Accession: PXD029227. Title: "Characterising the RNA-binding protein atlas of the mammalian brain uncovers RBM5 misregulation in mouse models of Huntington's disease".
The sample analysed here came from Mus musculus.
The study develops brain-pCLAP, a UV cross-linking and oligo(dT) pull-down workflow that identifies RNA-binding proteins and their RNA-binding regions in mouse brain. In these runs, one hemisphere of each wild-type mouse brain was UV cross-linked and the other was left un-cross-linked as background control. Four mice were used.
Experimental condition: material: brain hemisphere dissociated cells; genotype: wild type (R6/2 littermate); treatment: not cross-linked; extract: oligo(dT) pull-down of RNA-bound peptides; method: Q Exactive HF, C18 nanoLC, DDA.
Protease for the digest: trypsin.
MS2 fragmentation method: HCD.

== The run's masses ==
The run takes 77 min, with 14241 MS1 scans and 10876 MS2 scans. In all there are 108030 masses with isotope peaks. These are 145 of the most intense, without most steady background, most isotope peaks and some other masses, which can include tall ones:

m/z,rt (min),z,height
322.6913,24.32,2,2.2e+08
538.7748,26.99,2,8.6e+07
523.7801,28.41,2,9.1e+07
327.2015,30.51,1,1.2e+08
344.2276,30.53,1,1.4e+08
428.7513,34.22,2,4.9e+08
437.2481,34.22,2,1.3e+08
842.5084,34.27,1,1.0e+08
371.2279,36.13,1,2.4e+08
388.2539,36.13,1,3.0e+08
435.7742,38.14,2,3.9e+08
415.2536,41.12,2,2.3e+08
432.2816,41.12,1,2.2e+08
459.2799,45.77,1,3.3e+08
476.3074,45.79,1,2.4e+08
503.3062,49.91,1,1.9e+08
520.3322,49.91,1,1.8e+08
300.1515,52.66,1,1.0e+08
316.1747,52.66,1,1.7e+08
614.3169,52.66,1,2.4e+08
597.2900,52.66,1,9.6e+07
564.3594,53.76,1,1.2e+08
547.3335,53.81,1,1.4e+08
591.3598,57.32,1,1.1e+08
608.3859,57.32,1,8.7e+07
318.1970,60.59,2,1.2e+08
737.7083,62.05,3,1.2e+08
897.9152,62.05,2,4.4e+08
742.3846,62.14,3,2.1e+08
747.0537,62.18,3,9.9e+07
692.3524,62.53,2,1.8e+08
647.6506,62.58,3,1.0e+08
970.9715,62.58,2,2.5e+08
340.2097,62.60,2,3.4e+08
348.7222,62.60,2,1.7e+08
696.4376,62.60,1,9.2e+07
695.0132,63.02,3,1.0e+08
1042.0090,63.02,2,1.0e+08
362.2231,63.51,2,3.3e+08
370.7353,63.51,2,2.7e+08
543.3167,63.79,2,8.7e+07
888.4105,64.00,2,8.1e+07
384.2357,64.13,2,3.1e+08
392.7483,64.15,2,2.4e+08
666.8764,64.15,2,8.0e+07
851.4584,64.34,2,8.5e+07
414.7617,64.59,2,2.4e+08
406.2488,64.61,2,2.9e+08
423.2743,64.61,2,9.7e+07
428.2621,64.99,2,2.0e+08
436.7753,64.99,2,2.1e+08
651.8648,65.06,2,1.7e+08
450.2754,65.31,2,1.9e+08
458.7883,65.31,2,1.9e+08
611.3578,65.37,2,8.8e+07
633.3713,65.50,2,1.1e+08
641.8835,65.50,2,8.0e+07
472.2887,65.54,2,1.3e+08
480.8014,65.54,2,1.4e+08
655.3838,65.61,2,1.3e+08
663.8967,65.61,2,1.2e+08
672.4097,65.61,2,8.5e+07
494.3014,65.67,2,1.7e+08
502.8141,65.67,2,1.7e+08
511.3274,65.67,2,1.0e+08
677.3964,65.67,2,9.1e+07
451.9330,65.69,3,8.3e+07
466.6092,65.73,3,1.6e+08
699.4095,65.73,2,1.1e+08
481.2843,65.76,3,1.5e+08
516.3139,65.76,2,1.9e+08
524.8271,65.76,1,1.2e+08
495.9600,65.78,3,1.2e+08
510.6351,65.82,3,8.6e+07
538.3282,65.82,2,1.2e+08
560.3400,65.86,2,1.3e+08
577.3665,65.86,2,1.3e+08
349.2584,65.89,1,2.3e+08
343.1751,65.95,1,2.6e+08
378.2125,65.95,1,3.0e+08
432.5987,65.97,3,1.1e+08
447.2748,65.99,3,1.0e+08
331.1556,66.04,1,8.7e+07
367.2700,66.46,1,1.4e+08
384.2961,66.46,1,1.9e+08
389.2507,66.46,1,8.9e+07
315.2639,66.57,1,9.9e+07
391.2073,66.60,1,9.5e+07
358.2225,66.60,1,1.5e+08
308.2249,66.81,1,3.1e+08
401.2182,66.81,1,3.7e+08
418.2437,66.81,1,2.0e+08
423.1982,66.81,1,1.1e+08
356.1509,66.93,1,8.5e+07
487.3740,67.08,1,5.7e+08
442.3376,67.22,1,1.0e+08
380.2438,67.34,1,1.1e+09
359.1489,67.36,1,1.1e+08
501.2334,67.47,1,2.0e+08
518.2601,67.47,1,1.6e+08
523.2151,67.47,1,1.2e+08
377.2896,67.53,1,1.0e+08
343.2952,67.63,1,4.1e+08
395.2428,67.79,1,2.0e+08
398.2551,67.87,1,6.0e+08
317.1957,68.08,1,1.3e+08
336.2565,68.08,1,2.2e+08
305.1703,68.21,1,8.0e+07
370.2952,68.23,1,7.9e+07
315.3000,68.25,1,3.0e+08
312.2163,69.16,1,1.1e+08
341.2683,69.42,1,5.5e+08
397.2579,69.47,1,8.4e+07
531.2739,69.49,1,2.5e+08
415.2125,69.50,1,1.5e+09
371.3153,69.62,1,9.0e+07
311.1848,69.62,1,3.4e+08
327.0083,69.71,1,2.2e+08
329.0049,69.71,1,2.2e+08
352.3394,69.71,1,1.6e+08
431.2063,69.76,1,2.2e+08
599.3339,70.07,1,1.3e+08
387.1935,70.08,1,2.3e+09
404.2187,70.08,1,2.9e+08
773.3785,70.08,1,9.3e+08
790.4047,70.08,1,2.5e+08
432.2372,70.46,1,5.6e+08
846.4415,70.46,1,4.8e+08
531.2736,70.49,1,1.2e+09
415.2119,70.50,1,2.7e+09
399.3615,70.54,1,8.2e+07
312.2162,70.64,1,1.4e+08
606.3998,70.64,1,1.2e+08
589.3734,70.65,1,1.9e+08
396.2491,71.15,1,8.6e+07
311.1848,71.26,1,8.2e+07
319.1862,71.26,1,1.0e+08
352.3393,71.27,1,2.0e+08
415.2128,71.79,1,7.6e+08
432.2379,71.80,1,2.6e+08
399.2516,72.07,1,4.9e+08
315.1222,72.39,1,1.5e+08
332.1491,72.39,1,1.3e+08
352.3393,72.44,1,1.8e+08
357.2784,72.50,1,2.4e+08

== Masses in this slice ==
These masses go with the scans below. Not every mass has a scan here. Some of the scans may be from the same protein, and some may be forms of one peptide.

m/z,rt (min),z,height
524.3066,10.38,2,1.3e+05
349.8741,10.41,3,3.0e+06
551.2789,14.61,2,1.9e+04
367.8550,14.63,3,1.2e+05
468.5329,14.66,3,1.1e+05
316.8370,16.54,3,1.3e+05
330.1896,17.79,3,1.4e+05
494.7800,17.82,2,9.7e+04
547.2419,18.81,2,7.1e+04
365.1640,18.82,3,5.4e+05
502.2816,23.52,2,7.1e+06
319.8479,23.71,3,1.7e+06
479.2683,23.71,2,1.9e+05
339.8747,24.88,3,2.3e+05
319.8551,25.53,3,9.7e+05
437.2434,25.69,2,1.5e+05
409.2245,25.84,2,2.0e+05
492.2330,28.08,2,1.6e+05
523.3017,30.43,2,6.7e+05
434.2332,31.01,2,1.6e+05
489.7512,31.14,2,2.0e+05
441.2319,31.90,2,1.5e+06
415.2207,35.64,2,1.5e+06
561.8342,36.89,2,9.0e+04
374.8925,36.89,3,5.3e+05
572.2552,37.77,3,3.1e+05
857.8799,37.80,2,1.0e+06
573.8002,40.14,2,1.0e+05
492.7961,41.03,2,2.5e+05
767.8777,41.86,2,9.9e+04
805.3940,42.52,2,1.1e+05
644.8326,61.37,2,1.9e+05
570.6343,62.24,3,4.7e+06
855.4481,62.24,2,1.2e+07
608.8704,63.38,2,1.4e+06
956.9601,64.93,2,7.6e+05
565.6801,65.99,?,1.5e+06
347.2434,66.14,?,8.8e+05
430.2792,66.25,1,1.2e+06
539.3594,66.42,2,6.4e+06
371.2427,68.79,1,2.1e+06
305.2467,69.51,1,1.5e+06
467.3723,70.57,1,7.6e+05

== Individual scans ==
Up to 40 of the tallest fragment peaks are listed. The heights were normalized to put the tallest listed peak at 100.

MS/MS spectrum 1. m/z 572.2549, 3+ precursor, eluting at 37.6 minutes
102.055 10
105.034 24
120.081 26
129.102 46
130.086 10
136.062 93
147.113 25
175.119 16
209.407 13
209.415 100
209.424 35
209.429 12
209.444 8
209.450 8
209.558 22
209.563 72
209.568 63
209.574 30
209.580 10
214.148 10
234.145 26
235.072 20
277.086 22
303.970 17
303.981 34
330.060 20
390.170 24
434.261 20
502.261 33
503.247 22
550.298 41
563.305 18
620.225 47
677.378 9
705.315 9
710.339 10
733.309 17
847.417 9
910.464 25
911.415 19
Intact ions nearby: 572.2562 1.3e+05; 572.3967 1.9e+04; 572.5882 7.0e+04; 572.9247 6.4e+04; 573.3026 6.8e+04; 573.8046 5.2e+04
Peak annotations: [(102.055, "immonium E"), (129.102, "y1-H2O"), (130.086, "y1-NH3"), (147.113, "y1"), (234.145, "y2"), (277.086, "b2"), (390.170, "b3"), (434.261, "y4"), (563.305, "y5"), (620.225, "b5"), (705.315, "a6"), (710.339, "y6"), (733.309, "b6"), (847.417, "y8-CH4SO"), (911.415, "y8")]
Peptide candidates:
1. M(ox)EIDDLASNM(ox)ETVSK, probability 99%
From: Myosin-4 (Myh4, Q5SX39)

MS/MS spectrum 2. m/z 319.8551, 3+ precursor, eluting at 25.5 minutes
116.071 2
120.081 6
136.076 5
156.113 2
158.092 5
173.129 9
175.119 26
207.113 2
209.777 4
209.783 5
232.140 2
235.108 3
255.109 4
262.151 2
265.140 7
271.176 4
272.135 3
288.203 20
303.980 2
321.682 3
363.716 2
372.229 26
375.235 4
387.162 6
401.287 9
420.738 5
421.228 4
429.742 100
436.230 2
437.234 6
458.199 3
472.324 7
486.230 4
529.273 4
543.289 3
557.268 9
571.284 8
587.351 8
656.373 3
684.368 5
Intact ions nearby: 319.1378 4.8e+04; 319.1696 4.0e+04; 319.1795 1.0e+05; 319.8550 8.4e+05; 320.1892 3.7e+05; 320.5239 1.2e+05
Peak annotations: [(158.092, "y1-NH3"), (175.119, "y1"), (235.108, "b4-NH3²⁺"), (271.176, "y2-NH3"), (288.203, "y2"), (401.287, "y3"), (472.324, "y4"), (486.230, "b4"), (529.273, "a5"), (557.268, "b5")]
Peptide candidates:
1. AEREALLR, probability 60%
2. ERAEALIR, probability 15%
3. KENNALLR, probability 10%
More than one sequence is compatible with the scan.

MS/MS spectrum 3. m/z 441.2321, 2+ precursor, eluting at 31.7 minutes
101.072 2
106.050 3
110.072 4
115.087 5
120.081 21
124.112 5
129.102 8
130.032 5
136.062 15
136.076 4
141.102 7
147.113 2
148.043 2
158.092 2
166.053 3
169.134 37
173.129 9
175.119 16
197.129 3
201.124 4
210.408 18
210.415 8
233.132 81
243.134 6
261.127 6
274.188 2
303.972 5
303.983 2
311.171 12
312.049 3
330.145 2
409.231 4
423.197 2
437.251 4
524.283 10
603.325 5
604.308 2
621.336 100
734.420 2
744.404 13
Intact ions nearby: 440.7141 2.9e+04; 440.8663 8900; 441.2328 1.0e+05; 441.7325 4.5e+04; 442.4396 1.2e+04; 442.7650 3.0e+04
Peak annotations: [(136.076, "immonium Y"), (158.092, "y1-NH3"), (175.119, "y1"), (197.129, "b2-CH4SO"), (233.132, "a2"), (261.127, "b2"), (274.188, "y2"), (311.171, "y5²⁺"), (409.231, "precursor-CH4SO²⁺"), (437.251, "y3"), (524.283, "y4"), (603.325, "y5-H2O"), (604.308, "y5-NH3"), (621.336, "y5"), (734.420, "y6")]
Peptide candidates:
1. M(ox)LPSYVR, probability 99%
From: Hexokinase-1 (Hk1, P17710)

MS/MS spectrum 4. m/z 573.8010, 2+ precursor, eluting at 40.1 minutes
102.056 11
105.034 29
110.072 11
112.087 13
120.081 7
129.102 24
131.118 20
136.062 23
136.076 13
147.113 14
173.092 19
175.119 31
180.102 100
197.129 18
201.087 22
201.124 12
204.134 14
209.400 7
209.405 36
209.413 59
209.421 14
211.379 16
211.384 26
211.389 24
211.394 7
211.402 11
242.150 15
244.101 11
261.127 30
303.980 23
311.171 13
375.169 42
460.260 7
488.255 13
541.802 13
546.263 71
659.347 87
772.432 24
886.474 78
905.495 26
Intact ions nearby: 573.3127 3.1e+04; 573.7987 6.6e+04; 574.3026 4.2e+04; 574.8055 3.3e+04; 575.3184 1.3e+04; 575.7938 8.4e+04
Peak annotations: [(102.056, "immonium E"), (112.087, "immonium R-NH3"), (175.119, "y1"), (197.129, "b2-CH4SO"), (261.127, "b2"), (311.171, "b3-CH4SO"), (375.169, "b3"), (460.260, "a4"), (488.255, "b4"), (541.802, "precursor-CH4SO²⁺"), (546.263, "y5"), (659.347, "y6"), (772.432, "y7"), (886.474, "y8")]
Peptide candidates:
1. LM(ox)NLLAENGR, probability 99%
From: ATP synthase peripheral stalk subunit OSCP, mitochondrial (Atp5po, Q9DB20)

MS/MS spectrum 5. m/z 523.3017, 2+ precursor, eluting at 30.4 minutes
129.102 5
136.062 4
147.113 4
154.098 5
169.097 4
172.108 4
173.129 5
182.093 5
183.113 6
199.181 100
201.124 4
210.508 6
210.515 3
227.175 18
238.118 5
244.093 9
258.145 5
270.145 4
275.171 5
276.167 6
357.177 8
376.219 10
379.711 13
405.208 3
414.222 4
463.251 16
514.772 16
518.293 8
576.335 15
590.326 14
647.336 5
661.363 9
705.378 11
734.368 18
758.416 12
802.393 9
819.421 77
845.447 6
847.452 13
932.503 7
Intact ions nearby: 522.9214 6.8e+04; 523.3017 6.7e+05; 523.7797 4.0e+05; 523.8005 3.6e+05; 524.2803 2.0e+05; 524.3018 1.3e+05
Peak annotations: [(129.102, "y1-H2O"), (147.113, "y1"), (199.181, "a2"), (227.175, "b2"), (244.093, "int(NE)"), (258.145, "y2-NH3"), (275.171, "y2"), (357.177, "int(INE)"), (376.219, "y3"), (463.251, "y4"), (576.335, "y5"), (705.378, "y6"), (802.393, "y7-NH3"), (819.421, "y7"), (932.503, "y8")]
Peptide candidates:
1. LINELSTQK, probability 99%
From: Myosin-4 (Myh4, Q5SX39)
Probable second peptide in the scan: LSSPATLNSR (2+), giving b2 201.124, y5 590.326, y6 661.363, y7 758.416, y8 845.447

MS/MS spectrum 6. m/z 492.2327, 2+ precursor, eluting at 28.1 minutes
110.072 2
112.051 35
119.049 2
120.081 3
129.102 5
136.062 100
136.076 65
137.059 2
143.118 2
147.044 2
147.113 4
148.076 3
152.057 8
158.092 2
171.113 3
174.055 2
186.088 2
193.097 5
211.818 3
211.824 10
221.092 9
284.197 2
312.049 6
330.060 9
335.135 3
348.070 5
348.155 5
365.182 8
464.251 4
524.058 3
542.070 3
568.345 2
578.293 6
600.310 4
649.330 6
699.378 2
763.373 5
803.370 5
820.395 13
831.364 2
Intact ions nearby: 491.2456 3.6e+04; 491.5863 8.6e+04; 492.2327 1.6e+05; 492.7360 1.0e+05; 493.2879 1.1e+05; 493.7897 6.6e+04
Peak annotations: [(129.102, "y1-H2O"), (136.076, "immonium Y"), (147.113, "y1"), (193.097, "a2"), (221.092, "b2"), (335.135, "b3"), (348.155, "y2-NH3"), (365.182, "y2"), (464.251, "y3"), (578.293, "y4"), (649.330, "y5"), (763.373, "y6"), (803.370, "y7-NH3"), (820.395, "y7")]
Peptide candidates:
1. YGNANVW(diox)K, probability 90%
From: Serine/threonine-protein phosphatase 2A catalytic subunit alpha isoform (Ppp2ca, P63330) (or a close relative)

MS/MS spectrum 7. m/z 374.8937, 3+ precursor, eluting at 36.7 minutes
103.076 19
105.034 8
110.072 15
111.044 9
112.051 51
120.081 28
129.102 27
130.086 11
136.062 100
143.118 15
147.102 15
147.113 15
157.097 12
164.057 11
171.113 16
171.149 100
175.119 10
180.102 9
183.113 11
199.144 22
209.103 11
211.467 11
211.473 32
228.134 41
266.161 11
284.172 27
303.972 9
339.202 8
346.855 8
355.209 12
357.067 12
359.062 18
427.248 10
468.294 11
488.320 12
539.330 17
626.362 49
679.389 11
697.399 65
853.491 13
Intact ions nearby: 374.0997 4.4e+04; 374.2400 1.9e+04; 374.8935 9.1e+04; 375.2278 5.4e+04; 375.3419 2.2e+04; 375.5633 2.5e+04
Peak annotations: [(110.072, "immonium H"), (129.102, "y1-H2O"), (130.086, "y1-NH3"), (147.113, "y1"), (171.149, "a2"), (199.144, "b2"), (228.134, "int(VAG)"), (266.161, "y2-H2O"), (284.172, "y2"), (427.248, "y9²⁺"), (626.362, "y6"), (679.389, "y7-H2O"), (697.399, "y7"), (853.491, "y9")]
Peptide candidates:
1. VVAGVATALGHK, probability 99%
From: a variant or close relative of Hemoglobin subunit beta-1 (Hbb-b1, P02088)

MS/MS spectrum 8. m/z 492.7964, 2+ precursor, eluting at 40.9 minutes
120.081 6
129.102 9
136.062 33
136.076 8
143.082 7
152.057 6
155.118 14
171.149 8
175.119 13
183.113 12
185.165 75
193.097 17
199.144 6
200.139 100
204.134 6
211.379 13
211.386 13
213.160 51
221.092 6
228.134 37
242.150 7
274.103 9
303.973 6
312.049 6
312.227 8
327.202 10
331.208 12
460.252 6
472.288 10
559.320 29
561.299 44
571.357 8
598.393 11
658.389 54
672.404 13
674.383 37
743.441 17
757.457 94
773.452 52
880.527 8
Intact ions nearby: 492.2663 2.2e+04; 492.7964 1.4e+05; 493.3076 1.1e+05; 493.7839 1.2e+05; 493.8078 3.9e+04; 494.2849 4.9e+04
Peak annotations: [(171.149, "int(VV-CO)"), (175.119, "y1"), (199.144, "int(VV)"), (200.139, "a2"), (228.134, "b2"), (327.202, "b3"), (331.208, "y3"), (460.252, "y4"), (559.320, "y5"), (658.389, "y6"), (757.457, "y7")]
Peptide candidates:
1. NIVVVEGVR, probability 99%
From: Trifunctional enzyme subunit beta, mitochondrial (Hadhb, Q99JY0)
Probable second peptide in the scan: LVVLGSGGVGK (2+), giving y2 204.134, b2 213.160, b3 312.227, y7 561.299, y8 674.383, y9 773.452

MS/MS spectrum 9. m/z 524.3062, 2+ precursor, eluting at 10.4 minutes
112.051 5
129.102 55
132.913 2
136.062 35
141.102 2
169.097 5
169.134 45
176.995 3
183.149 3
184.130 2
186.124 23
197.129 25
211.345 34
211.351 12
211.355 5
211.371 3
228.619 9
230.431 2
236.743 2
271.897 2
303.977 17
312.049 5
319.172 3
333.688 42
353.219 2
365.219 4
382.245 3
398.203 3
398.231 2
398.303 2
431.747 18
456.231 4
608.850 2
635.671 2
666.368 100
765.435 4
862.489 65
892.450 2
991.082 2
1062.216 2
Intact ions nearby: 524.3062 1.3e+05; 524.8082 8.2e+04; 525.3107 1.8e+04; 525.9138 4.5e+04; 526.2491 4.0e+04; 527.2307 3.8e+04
Peak annotations: [(169.097, "b2-NH3"), (169.134, "int(PV-CO)"), (186.124, "b2"), (197.129, "int(PV)"), (319.172, "y3"), (333.688, "y6²⁺"), (382.245, "b4"), (431.747, "y8²⁺"), (456.231, "y4"), (666.368, "y6"), (765.435, "y7"), (862.489, "y8")]
Peptide candidates:
1. GKPVPIHGSR, probability 98%
From: 2',3'-cyclic-nucleotide 3'-phosphodiesterase (Cnp, P16330)

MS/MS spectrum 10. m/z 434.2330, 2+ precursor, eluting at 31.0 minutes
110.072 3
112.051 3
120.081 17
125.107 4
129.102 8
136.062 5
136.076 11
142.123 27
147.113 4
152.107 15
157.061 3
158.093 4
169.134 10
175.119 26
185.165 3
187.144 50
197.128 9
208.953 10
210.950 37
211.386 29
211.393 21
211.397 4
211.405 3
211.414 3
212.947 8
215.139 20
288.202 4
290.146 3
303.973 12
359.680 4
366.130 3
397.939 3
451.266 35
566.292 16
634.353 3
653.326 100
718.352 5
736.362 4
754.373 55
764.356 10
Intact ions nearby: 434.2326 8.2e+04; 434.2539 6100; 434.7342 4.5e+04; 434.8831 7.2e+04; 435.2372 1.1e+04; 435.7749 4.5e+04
Peak annotations: [(136.076, "immonium Y"), (158.093, "y1-NH3"), (175.119, "y1"), (187.144, "a2"), (197.128, "b2-H2O"), (215.139, "b2"), (288.202, "y2"), (366.130, "int(SDY)"), (451.266, "y3"), (566.292, "y4"), (653.326, "y5"), (736.362, "y6-H2O"), (754.373, "y6")]
Peptide candidates:
1. LTSDYLR, probability 99%
From: Hyaluronan and proteoglycan link protein 1 (Hapln1, Q9QUP5)

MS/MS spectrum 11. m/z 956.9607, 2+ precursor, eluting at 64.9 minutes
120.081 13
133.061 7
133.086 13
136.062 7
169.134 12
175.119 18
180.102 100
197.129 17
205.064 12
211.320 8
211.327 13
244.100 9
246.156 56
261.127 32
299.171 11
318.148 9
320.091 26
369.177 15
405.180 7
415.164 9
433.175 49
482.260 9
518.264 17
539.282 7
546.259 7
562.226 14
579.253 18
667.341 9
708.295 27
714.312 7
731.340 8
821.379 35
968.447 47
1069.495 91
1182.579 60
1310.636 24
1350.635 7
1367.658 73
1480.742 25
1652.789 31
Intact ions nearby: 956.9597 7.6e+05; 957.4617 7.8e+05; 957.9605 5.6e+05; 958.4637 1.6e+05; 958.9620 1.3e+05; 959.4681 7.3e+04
Peak annotations: [(120.081, "immonium F"), (175.119, "y1"), (197.129, "b2-CH4SO"), (205.064, "int(M(ox)G)"), (246.156, "y2"), (261.127, "b2"), (299.171, "int(LGQ)"), (318.148, "b3"), (320.091, "int(M(ox)GD)"), (369.177, "b4-CH4SO"), (405.180, "a4"), (415.164, "b4-H2O"), (433.175, "b4"), (482.260, "b5-CH4SO"), (518.264, "a5"), (539.282, "b6-CH4SO"), (546.259, "b5"), (562.226, "y4-NH3"), (579.253, "y4"), (667.341, "b7-CH4SO"), (708.295, "y5"), (714.312, "b7-NH3"), (731.340, "b7"), (821.379, "y6"), (968.447, "y7"), (1069.495, "y8"), (1182.579, "y9"), (1310.636, "y10"), (1350.635, "y11-NH3"), (1367.658, "y11"), (1480.742, "y12"), (1652.789, "y14")]
Peptide candidates:
1. LM(ox)GDLGQLTFLEW(diox)DAR, probability 90%
From: NADH dehydrogenase [ubiquinone] 1 alpha subcomplex subunit 9, mitochondrial (Ndufa9, Q9DC69)

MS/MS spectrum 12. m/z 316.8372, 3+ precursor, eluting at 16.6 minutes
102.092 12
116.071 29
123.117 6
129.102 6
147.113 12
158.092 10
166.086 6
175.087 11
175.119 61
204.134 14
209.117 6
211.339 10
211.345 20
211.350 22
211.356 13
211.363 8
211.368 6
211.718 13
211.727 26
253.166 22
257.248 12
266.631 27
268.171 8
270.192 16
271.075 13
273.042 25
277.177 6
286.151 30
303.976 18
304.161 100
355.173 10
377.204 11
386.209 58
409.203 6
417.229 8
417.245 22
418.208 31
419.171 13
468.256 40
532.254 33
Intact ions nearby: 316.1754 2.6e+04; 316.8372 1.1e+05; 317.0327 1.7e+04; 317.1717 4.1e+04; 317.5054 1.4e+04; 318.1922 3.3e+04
Peak annotations: [(158.092, "y1-NH3"), (175.119, "y1"), (209.117, "b3²⁺"), (253.166, "b2-NH3"), (266.631, "b4²⁺"), (270.192, "b2"), (286.151, "y2-H2O"), (304.161, "y2"), (386.209, "y6-CH4SO²⁺"), (409.203, "y6-H2O²⁺"), (417.229, "b3"), (417.245, "y3"), (418.208, "y6²⁺"), (419.171, "int(RM(ox)D)"), (468.256, "b4-CH4SO"), (532.254, "b4")]
Peptide candidates:
1. LRM(ox)DLER, probability 50%
2. IRM(ox)DLER, probability 50%
The I/L forms fit the peaks equally well.
From: Myosin-4 (Myh4, Q5SX39) (or a close relative)

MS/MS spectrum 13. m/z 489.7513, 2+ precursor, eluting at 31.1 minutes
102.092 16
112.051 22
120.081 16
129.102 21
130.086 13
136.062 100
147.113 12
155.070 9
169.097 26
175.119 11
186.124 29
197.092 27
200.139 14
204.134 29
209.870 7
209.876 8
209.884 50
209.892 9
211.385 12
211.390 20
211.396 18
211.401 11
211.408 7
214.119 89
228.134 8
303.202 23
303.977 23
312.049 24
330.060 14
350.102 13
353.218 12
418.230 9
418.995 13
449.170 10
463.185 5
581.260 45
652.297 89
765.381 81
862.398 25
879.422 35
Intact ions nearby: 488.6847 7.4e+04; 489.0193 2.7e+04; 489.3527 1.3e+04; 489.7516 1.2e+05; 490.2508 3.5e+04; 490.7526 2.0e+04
Peak annotations: [(129.102, "y1-H2O"), (130.086, "y1-NH3"), (147.113, "y1"), (186.124, "a2"), (197.092, "b2-NH3"), (200.139, "int(NL-CO)"), (204.134, "y2"), (214.119, "b2"), (228.134, "int(NL)"), (303.202, "y3"), (350.102, "int(AM(diox)D)"), (418.230, "y4"), (449.170, "int(AM(diox)DV)"), (463.185, "int(LAM(diox)D)"), (581.260, "y5"), (652.297, "y6"), (765.381, "y7"), (862.398, "y8-NH3"), (879.422, "y8")]
Peptide candidates:
1. VNLAM(diox)DVGK, probability 90%
From: Pyruvate kinase PKM (Pkm, P52480)

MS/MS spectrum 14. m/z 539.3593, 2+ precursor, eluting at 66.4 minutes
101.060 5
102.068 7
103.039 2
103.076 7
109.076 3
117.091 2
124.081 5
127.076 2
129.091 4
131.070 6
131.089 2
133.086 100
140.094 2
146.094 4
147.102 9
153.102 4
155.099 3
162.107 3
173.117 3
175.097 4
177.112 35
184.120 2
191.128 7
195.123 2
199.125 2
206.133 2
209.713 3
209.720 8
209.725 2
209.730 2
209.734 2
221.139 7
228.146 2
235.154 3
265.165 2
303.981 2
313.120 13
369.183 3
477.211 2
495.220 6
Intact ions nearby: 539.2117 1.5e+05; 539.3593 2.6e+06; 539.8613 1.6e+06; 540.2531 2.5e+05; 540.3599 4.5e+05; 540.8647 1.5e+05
Peak annotations: none
Peptide candidates: unassigned

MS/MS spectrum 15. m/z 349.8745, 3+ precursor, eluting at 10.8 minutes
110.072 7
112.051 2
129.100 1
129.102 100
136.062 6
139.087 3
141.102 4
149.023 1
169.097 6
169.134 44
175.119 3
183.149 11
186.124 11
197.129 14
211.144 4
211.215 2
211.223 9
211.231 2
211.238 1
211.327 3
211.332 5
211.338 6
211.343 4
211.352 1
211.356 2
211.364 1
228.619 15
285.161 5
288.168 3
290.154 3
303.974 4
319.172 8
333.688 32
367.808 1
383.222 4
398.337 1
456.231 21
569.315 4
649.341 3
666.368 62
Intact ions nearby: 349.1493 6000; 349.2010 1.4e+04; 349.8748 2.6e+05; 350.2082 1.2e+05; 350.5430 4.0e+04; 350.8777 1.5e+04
The same neutral mass as scan 9, in a different charge state and at about the same time. Shared peaks include that scan's b2, y3, y4, y6 and y6²⁺.
Peak annotations: [(110.072, "immonium H"), (169.097, "b2-NH3"), (169.134, "int(PV-CO)"), (175.119, "y1"), (183.149, "int(PI-CO)"), (186.124, "b2"), (197.129, "int(PV)"), (211.144, "int(PI)"), (228.619, "y4²⁺"), (285.161, "y5²⁺"), (288.168, "y8³⁺"), (319.172, "y3"), (333.688, "y6²⁺"), (383.222, "y7²⁺"), (456.231, "y4"), (569.315, "y5"), (649.341, "y6-NH3"), (666.368, "y6")]
Peptide candidates:
1. GKPVPIHGSR, probability 99%
From: 2',3'-cyclic-nucleotide 3'-phosphodiesterase (Cnp, P16330)

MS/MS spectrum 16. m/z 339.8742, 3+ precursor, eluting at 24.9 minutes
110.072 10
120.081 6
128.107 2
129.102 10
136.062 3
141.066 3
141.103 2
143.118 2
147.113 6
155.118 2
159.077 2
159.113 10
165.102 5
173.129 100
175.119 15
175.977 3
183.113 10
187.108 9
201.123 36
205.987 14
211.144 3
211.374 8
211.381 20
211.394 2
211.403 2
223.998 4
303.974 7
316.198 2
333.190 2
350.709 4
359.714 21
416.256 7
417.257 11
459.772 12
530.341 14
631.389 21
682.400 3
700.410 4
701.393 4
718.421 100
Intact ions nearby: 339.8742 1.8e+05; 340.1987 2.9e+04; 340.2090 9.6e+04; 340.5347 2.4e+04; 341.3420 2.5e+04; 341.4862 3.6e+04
Peak annotations: [(159.113, "a2"), (173.129, "int(SI-CO)"), (175.119, "y1"), (183.113, "int(SI-H2O)"), (187.108, "b2"), (201.123, "int(SI)"), (316.198, "y5²⁺"), (350.709, "y6-H2O²⁺"), (359.714, "y6²⁺"), (416.256, "y7²⁺"), (417.257, "y3"), (459.772, "y8²⁺"), (530.341, "y4"), (631.389, "y5"), (700.410, "y6-H2O"), (701.393, "y6-NH3"), (718.421, "y6")]
Peptide candidates:
1. VSISTLNKR, probability 99%
From: Neuronal growth regulator 1 (Negr1, Q80Z24)

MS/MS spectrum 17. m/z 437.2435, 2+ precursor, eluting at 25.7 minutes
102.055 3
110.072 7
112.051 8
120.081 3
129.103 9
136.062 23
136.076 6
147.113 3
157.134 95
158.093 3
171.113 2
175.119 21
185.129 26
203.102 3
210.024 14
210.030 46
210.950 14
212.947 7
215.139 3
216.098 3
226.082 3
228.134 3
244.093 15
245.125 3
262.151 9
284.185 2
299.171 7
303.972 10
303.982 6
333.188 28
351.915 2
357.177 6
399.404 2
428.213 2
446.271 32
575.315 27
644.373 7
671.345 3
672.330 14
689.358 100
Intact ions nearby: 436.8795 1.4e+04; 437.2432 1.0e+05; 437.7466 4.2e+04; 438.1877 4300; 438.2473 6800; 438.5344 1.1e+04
Peak annotations: [(102.055, "immonium E"), (157.134, "a2"), (158.093, "y1-NH3"), (175.119, "y1"), (185.129, "b2"), (216.098, "int(NE-CO)"), (226.082, "int(NE-H2O)"), (228.134, "int(LN)"), (244.093, "int(NE)"), (245.125, "y2-NH3"), (262.151, "y2"), (299.171, "b3"), (333.188, "y3"), (357.177, "int(LNE)"), (428.213, "b4"), (446.271, "y4"), (575.315, "y5"), (671.345, "y6-H2O"), (672.330, "y6-NH3"), (689.358, "y6")]
Peptide candidates:
1. ALNELASR, probability 99%
From: Laminin subunit alpha-5 (Lama5, Q61001)

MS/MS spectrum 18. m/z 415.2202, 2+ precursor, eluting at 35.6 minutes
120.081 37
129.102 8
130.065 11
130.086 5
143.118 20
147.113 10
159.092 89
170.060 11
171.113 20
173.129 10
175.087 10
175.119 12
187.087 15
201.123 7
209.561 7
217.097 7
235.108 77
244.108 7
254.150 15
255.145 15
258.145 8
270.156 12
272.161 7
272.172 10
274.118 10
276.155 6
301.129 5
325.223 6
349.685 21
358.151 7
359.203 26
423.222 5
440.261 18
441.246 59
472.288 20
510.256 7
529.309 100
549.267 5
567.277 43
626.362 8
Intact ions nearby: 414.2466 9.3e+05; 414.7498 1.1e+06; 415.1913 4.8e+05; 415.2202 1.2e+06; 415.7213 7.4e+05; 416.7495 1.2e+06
Peak annotations: [(159.092, "immonium W"), (175.119, "y1"), (255.145, "y2-NH3"), (258.145, "int(GIS)"), (272.172, "y2"), (301.129, "b3"), (349.685, "y6-NH3²⁺"), (358.151, "b4"), (359.203, "y3"), (472.288, "y4"), (529.309, "y5")]
Peptide candidates:
1. GGWGISPR, probability 99%
From: Serine/threonine-protein phosphatase 2A catalytic subunit alpha isoform (Ppp2ca, P63330) (or a close relative)

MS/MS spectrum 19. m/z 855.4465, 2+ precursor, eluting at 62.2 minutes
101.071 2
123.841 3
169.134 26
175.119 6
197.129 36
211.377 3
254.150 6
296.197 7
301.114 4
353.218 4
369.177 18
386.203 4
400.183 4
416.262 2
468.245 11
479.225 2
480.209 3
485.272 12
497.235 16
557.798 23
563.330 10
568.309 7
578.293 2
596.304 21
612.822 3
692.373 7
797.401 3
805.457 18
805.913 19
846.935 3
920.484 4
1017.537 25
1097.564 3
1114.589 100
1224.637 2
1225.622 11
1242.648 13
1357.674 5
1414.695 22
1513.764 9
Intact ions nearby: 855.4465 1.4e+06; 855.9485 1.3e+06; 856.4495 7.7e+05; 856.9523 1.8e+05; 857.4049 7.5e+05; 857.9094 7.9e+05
Peak annotations: [(101.071, "immonium Q"), (169.134, "a2"), (175.119, "y1"), (197.129, "b2"), (254.150, "int(PVG)"), (296.197, "b3"), (301.114, "int(GDQ)"), (353.218, "b4"), (369.177, "int(PVGD)"), (400.183, "int(VGDQ)"), (416.262, "y3"), (468.245, "b5"), (497.235, "int(PVGDQ)"), (557.798, "y9²⁺"), (563.330, "y4"), (568.309, "a6"), (578.293, "b6-H2O"), (596.304, "b6"), (612.822, "y10-H2O²⁺"), (692.373, "y5"), (797.401, "y14-NH3²⁺"), (805.457, "y6"), (805.913, "y14²⁺"), (846.935, "precursor-NH3²⁺"), (920.484, "y7"), (1017.537, "y8"), (1097.564, "y9-NH3"), (1114.589, "y9"), (1224.637, "y10-H2O"), (1225.622, "y10-NH3"), (1242.648, "y10"), (1357.674, "y11"), (1414.695, "y12"), (1513.764, "y13")]
Peptide candidates:
1. VPVGDQPPDIEFQIR, probability 99%
From: Dynamin-1 (Dnm1, P39053)

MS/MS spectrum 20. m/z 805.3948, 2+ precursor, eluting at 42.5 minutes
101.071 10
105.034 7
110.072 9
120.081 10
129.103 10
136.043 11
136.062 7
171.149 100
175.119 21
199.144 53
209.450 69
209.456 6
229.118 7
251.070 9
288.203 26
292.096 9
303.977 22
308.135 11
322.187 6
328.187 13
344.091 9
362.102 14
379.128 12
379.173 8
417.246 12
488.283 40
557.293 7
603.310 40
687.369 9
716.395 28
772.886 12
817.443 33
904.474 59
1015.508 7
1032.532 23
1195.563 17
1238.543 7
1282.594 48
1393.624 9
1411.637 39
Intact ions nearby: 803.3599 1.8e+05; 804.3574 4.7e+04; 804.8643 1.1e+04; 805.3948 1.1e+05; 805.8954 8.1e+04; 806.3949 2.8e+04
Peak annotations: [(101.071, "immonium Q"), (171.149, "a2"), (175.119, "y1"), (199.144, "b2"), (229.118, "int(VE)"), (251.070, "int(SM(diox))"), (288.203, "y2"), (292.096, "int(M(diox)Q)"), (328.187, "b3"), (379.128, "int(SM(diox)Q)"), (417.246, "y3"), (488.283, "y4"), (603.310, "y5"), (716.395, "y6"), (817.443, "y7"), (904.474, "y8"), (1015.508, "y9-NH3"), (1032.532, "y9"), (1195.563, "y10"), (1282.594, "y11"), (1393.624, "y12-H2O"), (1411.637, "y12")]
Peptide candidates:
1. VVESM(diox)QSTLDAEIR, probability 90%
From: Myosin-4 (Myh4, Q5SX39) (or a close relative)

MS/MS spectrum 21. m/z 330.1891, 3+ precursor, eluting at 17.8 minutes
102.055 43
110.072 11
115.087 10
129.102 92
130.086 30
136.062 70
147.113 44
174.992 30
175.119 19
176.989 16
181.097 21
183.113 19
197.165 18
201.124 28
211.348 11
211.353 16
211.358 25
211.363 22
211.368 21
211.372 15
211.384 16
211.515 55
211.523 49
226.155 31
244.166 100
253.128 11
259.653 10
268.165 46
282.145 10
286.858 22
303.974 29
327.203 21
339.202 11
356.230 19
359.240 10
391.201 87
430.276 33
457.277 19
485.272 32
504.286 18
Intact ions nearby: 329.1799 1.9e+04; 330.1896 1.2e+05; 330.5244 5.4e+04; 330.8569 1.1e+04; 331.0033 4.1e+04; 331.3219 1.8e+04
Peak annotations: [(102.055, "immonium E"), (129.102, "y1-H2O"), (130.086, "y1-NH3"), (147.113, "y1"), (226.155, "y2-H2O"), (244.166, "y2"), (327.203, "y3-CH4SO"), (339.202, "b3-NH3"), (356.230, "b3"), (391.201, "y3"), (457.277, "a4"), (485.272, "b4"), (504.286, "y4")]
Peptide candidates:
1. KINELM(ox)PK, probability 99%
From: Mesencephalic astrocyte-derived neurotrophic factor (Manf, Q9CXI5)

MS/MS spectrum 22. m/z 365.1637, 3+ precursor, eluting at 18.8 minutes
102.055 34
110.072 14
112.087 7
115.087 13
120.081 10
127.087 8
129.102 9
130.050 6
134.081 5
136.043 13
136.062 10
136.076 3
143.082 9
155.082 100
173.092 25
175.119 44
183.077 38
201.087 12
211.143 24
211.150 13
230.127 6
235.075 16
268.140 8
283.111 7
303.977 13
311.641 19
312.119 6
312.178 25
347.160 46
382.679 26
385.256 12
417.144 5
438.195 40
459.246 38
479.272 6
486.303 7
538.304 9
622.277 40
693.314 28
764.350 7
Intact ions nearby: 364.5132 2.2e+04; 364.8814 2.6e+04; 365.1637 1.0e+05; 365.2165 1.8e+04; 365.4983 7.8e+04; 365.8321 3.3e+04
Peak annotations: [(102.055, "a1"), (110.072, "immonium H"), (112.087, "immonium R-NH3"), (115.087, "int(AA-CO)"), (120.081, "immonium F"), (143.082, "int(AA)"), (173.092, "a2"), (175.119, "y1"), (183.077, "b2-H2O"), (201.087, "b2"), (230.127, "y3²⁺"), (235.075, "int(AM(diox))"), (311.641, "y4²⁺"), (312.119, "b3-H2O"), (312.178, "y2"), (347.160, "y5²⁺"), (382.679, "y6²⁺"), (438.195, "y7-H2O²⁺"), (459.246, "y3"), (622.277, "y4"), (693.314, "y5"), (764.350, "y6")]
Peptide candidates:
1. EAEAAM(diox)FHR, probability 90%
From: a variant or close relative of Pyruvate kinase PKM (Pkm, P52480)

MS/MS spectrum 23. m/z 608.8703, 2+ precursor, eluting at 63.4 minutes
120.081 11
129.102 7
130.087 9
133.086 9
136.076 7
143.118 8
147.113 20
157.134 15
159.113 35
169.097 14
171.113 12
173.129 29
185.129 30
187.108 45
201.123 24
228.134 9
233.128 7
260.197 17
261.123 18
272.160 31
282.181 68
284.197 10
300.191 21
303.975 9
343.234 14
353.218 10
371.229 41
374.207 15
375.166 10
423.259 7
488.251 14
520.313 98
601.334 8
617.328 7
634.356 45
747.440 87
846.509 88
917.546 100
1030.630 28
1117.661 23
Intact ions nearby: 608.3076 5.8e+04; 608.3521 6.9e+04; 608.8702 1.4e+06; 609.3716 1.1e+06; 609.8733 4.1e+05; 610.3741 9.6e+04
Peak annotations: [(129.102, "y1-H2O"), (130.087, "y1-NH3"), (136.076, "immonium Y"), (143.118, "int(AV-CO)"), (147.113, "y1"), (157.134, "int(LA-CO)"), (159.113, "a2"), (169.097, "b2-H2O"), (171.113, "int(AV)"), (173.129, "int(SL-CO)"), (185.129, "int(LA)"), (187.108, "b2"), (201.123, "int(SL)"), (228.134, "int(LN)"), (233.128, "int(PY-CO)"), (260.197, "y2"), (261.123, "int(PY)"), (272.160, "int(SLA)"), (282.181, "b3-H2O"), (284.197, "int(LAV)"), (300.191, "b3"), (343.234, "a4"), (353.218, "b4-H2O"), (371.229, "b4"), (374.207, "int(PYI)"), (375.166, "int(NPY)"), (423.259, "y3"), (488.251, "int(LNPY)"), (520.313, "y4"), (617.328, "y5-NH3"), (634.356, "y5"), (747.440, "y6"), (846.509, "y7"), (917.546, "y8"), (1030.630, "y9"), (1117.661, "y10")]
Peptide candidates:
1. VSLAVLNPYIK, probability 99%
From: ATP synthase peripheral stalk subunit OSCP, mitochondrial (Atp5po, Q9DB20)

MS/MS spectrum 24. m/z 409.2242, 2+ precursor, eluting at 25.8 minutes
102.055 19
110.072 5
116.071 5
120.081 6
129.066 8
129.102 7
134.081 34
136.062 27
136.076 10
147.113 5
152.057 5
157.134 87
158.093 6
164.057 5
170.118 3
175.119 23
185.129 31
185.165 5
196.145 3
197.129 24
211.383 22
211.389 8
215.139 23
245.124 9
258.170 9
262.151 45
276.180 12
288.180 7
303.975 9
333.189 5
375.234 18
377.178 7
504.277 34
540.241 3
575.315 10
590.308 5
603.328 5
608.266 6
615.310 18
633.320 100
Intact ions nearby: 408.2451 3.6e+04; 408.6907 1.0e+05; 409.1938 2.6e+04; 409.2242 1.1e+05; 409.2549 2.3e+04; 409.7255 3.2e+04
Peak annotations: [(102.055, "immonium E"), (157.134, "a2"), (158.093, "y1-NH3"), (175.119, "y1"), (185.129, "b2"), (245.124, "y2-NH3"), (262.151, "y2"), (375.234, "y3"), (504.277, "y4"), (615.310, "y5-H2O"), (633.320, "y5")]
Peptide candidates:
1. ALEELSR, probability 50%
2. ALEEISR, probability 50%
The I/L forms fit the peaks equally well.
From: Short-chain specific acyl-CoA dehydrogenase, mitochondrial (Acads, Q07417) (or a close relative)

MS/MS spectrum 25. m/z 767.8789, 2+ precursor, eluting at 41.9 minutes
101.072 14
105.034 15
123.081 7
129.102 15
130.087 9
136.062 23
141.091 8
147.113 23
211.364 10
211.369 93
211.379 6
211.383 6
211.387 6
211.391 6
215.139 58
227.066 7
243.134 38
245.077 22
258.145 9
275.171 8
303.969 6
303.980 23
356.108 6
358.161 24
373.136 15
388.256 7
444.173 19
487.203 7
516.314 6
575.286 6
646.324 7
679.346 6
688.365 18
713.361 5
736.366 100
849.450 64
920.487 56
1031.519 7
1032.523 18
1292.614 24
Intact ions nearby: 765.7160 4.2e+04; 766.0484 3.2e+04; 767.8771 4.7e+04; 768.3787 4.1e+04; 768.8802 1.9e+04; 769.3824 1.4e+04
Peak annotations: [(101.072, "immonium Q"), (129.102, "y1-H2O"), (130.087, "y1-NH3"), (147.113, "y1"), (215.139, "a2"), (227.066, "int(ED-H2O)"), (243.134, "b2"), (245.077, "int(ED)"), (258.145, "y2-NH3"), (275.171, "y2"), (358.161, "b3"), (373.136, "int(DEQ)"), (388.256, "y3"), (444.173, "int(DEQA)"), (487.203, "b4"), (516.314, "y4"), (679.346, "y5"), (736.366, "y6"), (849.450, "y7"), (920.487, "y8"), (1031.519, "y9-NH3"), (1292.614, "y11")]
Peptide candidates:
1. IEDEQALGM(diox)QLQK, probability 90%
From: Myosin-4 (Myh4, Q5SX39) (or a close relative)

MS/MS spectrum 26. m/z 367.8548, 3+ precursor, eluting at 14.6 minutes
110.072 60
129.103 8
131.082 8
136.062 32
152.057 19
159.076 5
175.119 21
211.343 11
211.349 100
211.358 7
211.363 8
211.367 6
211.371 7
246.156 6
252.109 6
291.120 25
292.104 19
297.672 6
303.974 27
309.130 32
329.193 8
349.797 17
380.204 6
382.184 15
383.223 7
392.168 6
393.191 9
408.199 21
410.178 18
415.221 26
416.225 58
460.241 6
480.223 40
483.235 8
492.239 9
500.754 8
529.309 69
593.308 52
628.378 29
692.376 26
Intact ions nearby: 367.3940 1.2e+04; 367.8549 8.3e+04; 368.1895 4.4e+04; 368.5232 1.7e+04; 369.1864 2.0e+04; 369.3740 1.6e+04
Peak annotations: [(110.072, "immonium H"), (131.082, "a2"), (159.076, "b2"), (175.119, "y1"), (246.156, "y2"), (309.130, "int(GNH)"), (329.193, "y3-CH4SO"), (382.184, "a4"), (383.223, "y7-CH4SO²⁺"), (392.168, "b4-H2O"), (393.191, "y3"), (408.199, "int(GNHV)"), (410.178, "b4"), (415.221, "y7²⁺"), (416.225, "y4-CH4SO"), (480.223, "y4"), (492.239, "y9-NH3²⁺"), (500.754, "y9²⁺"), (529.309, "y5-CH4SO"), (593.308, "y5"), (628.378, "y6-CH4SO"), (692.376, "y6")]
Peptide candidates:
1. TGNHVLSM(ox)AR, probability 99%
From: Copine-5 (Cpne5, Q8JZW4)

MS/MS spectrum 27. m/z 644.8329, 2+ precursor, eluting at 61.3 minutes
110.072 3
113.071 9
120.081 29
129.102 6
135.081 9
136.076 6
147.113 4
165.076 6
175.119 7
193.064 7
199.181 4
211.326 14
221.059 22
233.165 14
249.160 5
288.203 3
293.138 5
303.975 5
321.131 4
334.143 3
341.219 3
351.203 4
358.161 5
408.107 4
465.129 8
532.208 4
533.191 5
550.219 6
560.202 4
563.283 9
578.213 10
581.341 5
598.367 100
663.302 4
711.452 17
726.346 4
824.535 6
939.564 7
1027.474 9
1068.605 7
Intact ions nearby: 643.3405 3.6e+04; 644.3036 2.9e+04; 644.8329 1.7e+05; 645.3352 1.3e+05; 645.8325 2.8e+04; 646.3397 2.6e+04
Peak annotations: [(175.119, "y1"), (193.064, "a2"), (221.059, "b2"), (358.161, "int(EDL)"), (408.107, "int(M(diox)ED)"), (465.129, "b4"), (550.219, "a5"), (560.202, "b5-H2O"), (578.213, "b5"), (581.341, "y5-NH3"), (598.367, "y5"), (711.452, "y6"), (824.535, "y7"), (939.564, "y8"), (1068.605, "y9")]
Peptide candidates:
1. GM(diox)EDLIPLVNR, probability 90%
From: Dynamin-1 (Dnm1, P39053)

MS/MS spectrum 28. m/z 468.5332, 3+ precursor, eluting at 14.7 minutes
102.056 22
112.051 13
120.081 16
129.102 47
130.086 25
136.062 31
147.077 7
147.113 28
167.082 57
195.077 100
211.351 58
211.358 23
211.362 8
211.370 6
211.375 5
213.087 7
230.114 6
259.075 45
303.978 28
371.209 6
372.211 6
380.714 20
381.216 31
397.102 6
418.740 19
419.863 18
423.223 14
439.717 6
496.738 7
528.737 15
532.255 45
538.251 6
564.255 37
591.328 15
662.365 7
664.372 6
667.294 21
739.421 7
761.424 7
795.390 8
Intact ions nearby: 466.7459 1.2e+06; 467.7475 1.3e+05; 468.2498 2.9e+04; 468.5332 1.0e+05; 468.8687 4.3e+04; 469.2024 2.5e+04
Peak annotations: [(102.056, "a1"), (120.081, "immonium F"), (129.102, "y1-H2O"), (130.086, "y1-NH3"), (147.113, "y1"), (213.087, "b2-CH4SO"), (259.075, "b2-H2O"), (423.223, "y3"), (496.738, "y8-CH4SO²⁺"), (528.737, "y8²⁺"), (532.255, "y9-CH4SO²⁺"), (538.251, "y4"), (564.255, "y9²⁺"), (667.294, "y5"), (795.390, "y6")]
Peptide candidates:
1. EM(ox)ANM(ox)KEDFEK, probability 99%
From: Myosin-4 (Myh4, Q5SX39)

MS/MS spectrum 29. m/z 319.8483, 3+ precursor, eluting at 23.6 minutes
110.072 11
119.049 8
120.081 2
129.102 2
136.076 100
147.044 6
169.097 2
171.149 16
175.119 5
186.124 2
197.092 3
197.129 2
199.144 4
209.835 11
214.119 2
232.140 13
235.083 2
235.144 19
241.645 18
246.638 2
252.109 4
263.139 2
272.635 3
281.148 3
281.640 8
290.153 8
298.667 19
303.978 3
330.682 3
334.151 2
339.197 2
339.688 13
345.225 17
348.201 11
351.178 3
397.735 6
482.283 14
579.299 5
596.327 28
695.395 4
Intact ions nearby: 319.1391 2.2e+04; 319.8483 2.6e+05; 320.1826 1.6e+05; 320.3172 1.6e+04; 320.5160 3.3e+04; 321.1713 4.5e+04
Peak annotations: [(110.072, "immonium H"), (136.076, "immonium Y"), (171.149, "int(VV-CO)"), (175.119, "y1"), (186.124, "int(VN-CO)"), (199.144, "int(VV)"), (214.119, "int(VN)"), (232.140, "y2"), (235.144, "a2"), (241.645, "y4²⁺"), (252.109, "int(NH)"), (263.139, "b2"), (290.153, "y5-NH3²⁺"), (298.667, "y5²⁺"), (339.688, "y6-NH3²⁺"), (345.225, "y3"), (348.201, "y6²⁺"), (351.178, "int(VNH)"), (397.735, "y7²⁺"), (482.283, "y4"), (579.299, "y5-NH3"), (596.327, "y5"), (695.395, "y6")]
Peptide candidates:
1. YVVNHLGR, probability 99%
From: NADH dehydrogenase [ubiquinone] 1 alpha subcomplex subunit 9, mitochondrial (Ndufa9, Q9DC69)

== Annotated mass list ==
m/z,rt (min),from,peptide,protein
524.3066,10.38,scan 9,GKPVPIHGSR,Cnp
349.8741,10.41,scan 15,GKPVPIHGSR,Cnp
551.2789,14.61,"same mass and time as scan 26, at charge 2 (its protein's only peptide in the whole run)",TGNHVLSM(ox)AR,Cpne5 (rests on one peptide)
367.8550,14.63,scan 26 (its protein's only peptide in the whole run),TGNHVLSM(ox)AR,Cpne5 (rests on one peptide)
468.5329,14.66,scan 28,EM(ox)ANM(ox)KEDFEK,Myh4
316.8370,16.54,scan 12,LRM(ox)DLER (I or L uncertain),Myh4 (or a close relative)
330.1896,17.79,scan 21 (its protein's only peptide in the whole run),KINELM(ox)PK,Manf (rests on one peptide)
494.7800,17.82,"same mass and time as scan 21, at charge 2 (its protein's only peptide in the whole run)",KINELM(ox)PK,Manf (rests on one peptide)
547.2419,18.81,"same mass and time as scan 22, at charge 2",EAEAAM(diox)FHR,a variant or close relative of Pkm
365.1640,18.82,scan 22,EAEAAM(diox)FHR,a variant or close relative of Pkm
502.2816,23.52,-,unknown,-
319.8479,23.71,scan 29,YVVNHLGR,Ndufa9
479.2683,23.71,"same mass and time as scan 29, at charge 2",YVVNHLGR,Ndufa9
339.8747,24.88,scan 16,VSISTLNKR,Negr1
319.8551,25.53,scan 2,AEREALLR (uncertain),-
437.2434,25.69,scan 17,ALNELASR,Lama5
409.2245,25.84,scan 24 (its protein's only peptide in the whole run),ALEELSR (I or L uncertain),Acads (or a close relative) (rests on one peptide)
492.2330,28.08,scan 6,YGNANVW(diox)K,Ppp2ca (or a close relative)
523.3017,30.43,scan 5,LINELSTQK,Myh4
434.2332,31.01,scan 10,LTSDYLR,Hapln1
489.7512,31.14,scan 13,VNLAM(diox)DVGK,Pkm
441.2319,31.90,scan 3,M(ox)LPSYVR,Hk1
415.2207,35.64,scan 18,GGWGISPR,Ppp2ca (or a close relative)
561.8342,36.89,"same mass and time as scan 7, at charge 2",VVAGVATALGHK,a variant or close relative of Hbb-b1
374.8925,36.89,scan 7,VVAGVATALGHK,a variant or close relative of Hbb-b1
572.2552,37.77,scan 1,M(ox)EIDDLASNM(ox)ETVSK,Myh4
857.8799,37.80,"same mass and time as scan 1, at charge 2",M(ox)EIDDLASNM(ox)ETVSK,Myh4
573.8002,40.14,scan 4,LM(ox)NLLAENGR,Atp5po
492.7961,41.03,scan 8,NIVVVEGVR,Hadhb
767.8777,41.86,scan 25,IEDEQALGM(diox)QLQK,Myh4 (or a close relative)
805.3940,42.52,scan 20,VVESM(diox)QSTLDAEIR,Myh4 (or a close relative)
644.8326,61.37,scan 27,GM(diox)EDLIPLVNR,Dnm1
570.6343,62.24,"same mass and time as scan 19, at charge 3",VPVGDQPPDIEFQIR,Dnm1
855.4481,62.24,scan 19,VPVGDQPPDIEFQIR,Dnm1
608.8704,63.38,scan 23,VSLAVLNPYIK,Atp5po
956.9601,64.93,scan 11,LM(ox)GDLGQLTFLEW(diox)DAR,Ndufa9
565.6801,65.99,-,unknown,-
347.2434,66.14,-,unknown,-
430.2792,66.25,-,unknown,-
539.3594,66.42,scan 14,unknown,-
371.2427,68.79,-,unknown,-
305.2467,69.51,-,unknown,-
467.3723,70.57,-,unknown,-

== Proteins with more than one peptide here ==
- Scans 1, 5, 12, 20, 25 and 28: 6 peptides of Myosin-4 (Myh4, Q5SX39). These scans cover residues 852-862, 1048-1054, 1098-1110, 1230-1244, 1273-1281 and 1597-1610 of its 1939 residues. 3 of the peptides could also come from a close relative.
- Scans 4 and 23: 2 peptides of ATP synthase peripheral stalk subunit OSCP, mitochondrial (Atp5po, Q9DB20). These scans cover residues 74-84 and 108-117 of its 213 residues.
- Scans 6 and 18: 2 peptides of Serine/threonine-protein phosphatase 2A catalytic subunit alpha isoform (Ppp2ca, P63330). These scans cover residues 137-144 and 207-214 of its 309 residues. Each could also come from a close relative.
- Scans 11 and 29: 2 peptides of NADH dehydrogenase [ubiquinone] 1 alpha subcomplex subunit 9, mitochondrial (Ndufa9, Q9DC69). These scans cover residues 68-75 and 96-111 of its 377 residues.
- Scans 13 and 22: 2 peptides of Pyruvate kinase PKM (Pkm, P52480) or of its close relatives.
- Scans 19 and 27: 2 peptides of Dynamin-1 (Dnm1, P39053). These scans cover residues 5-15 and 143-157 of its 867 residues.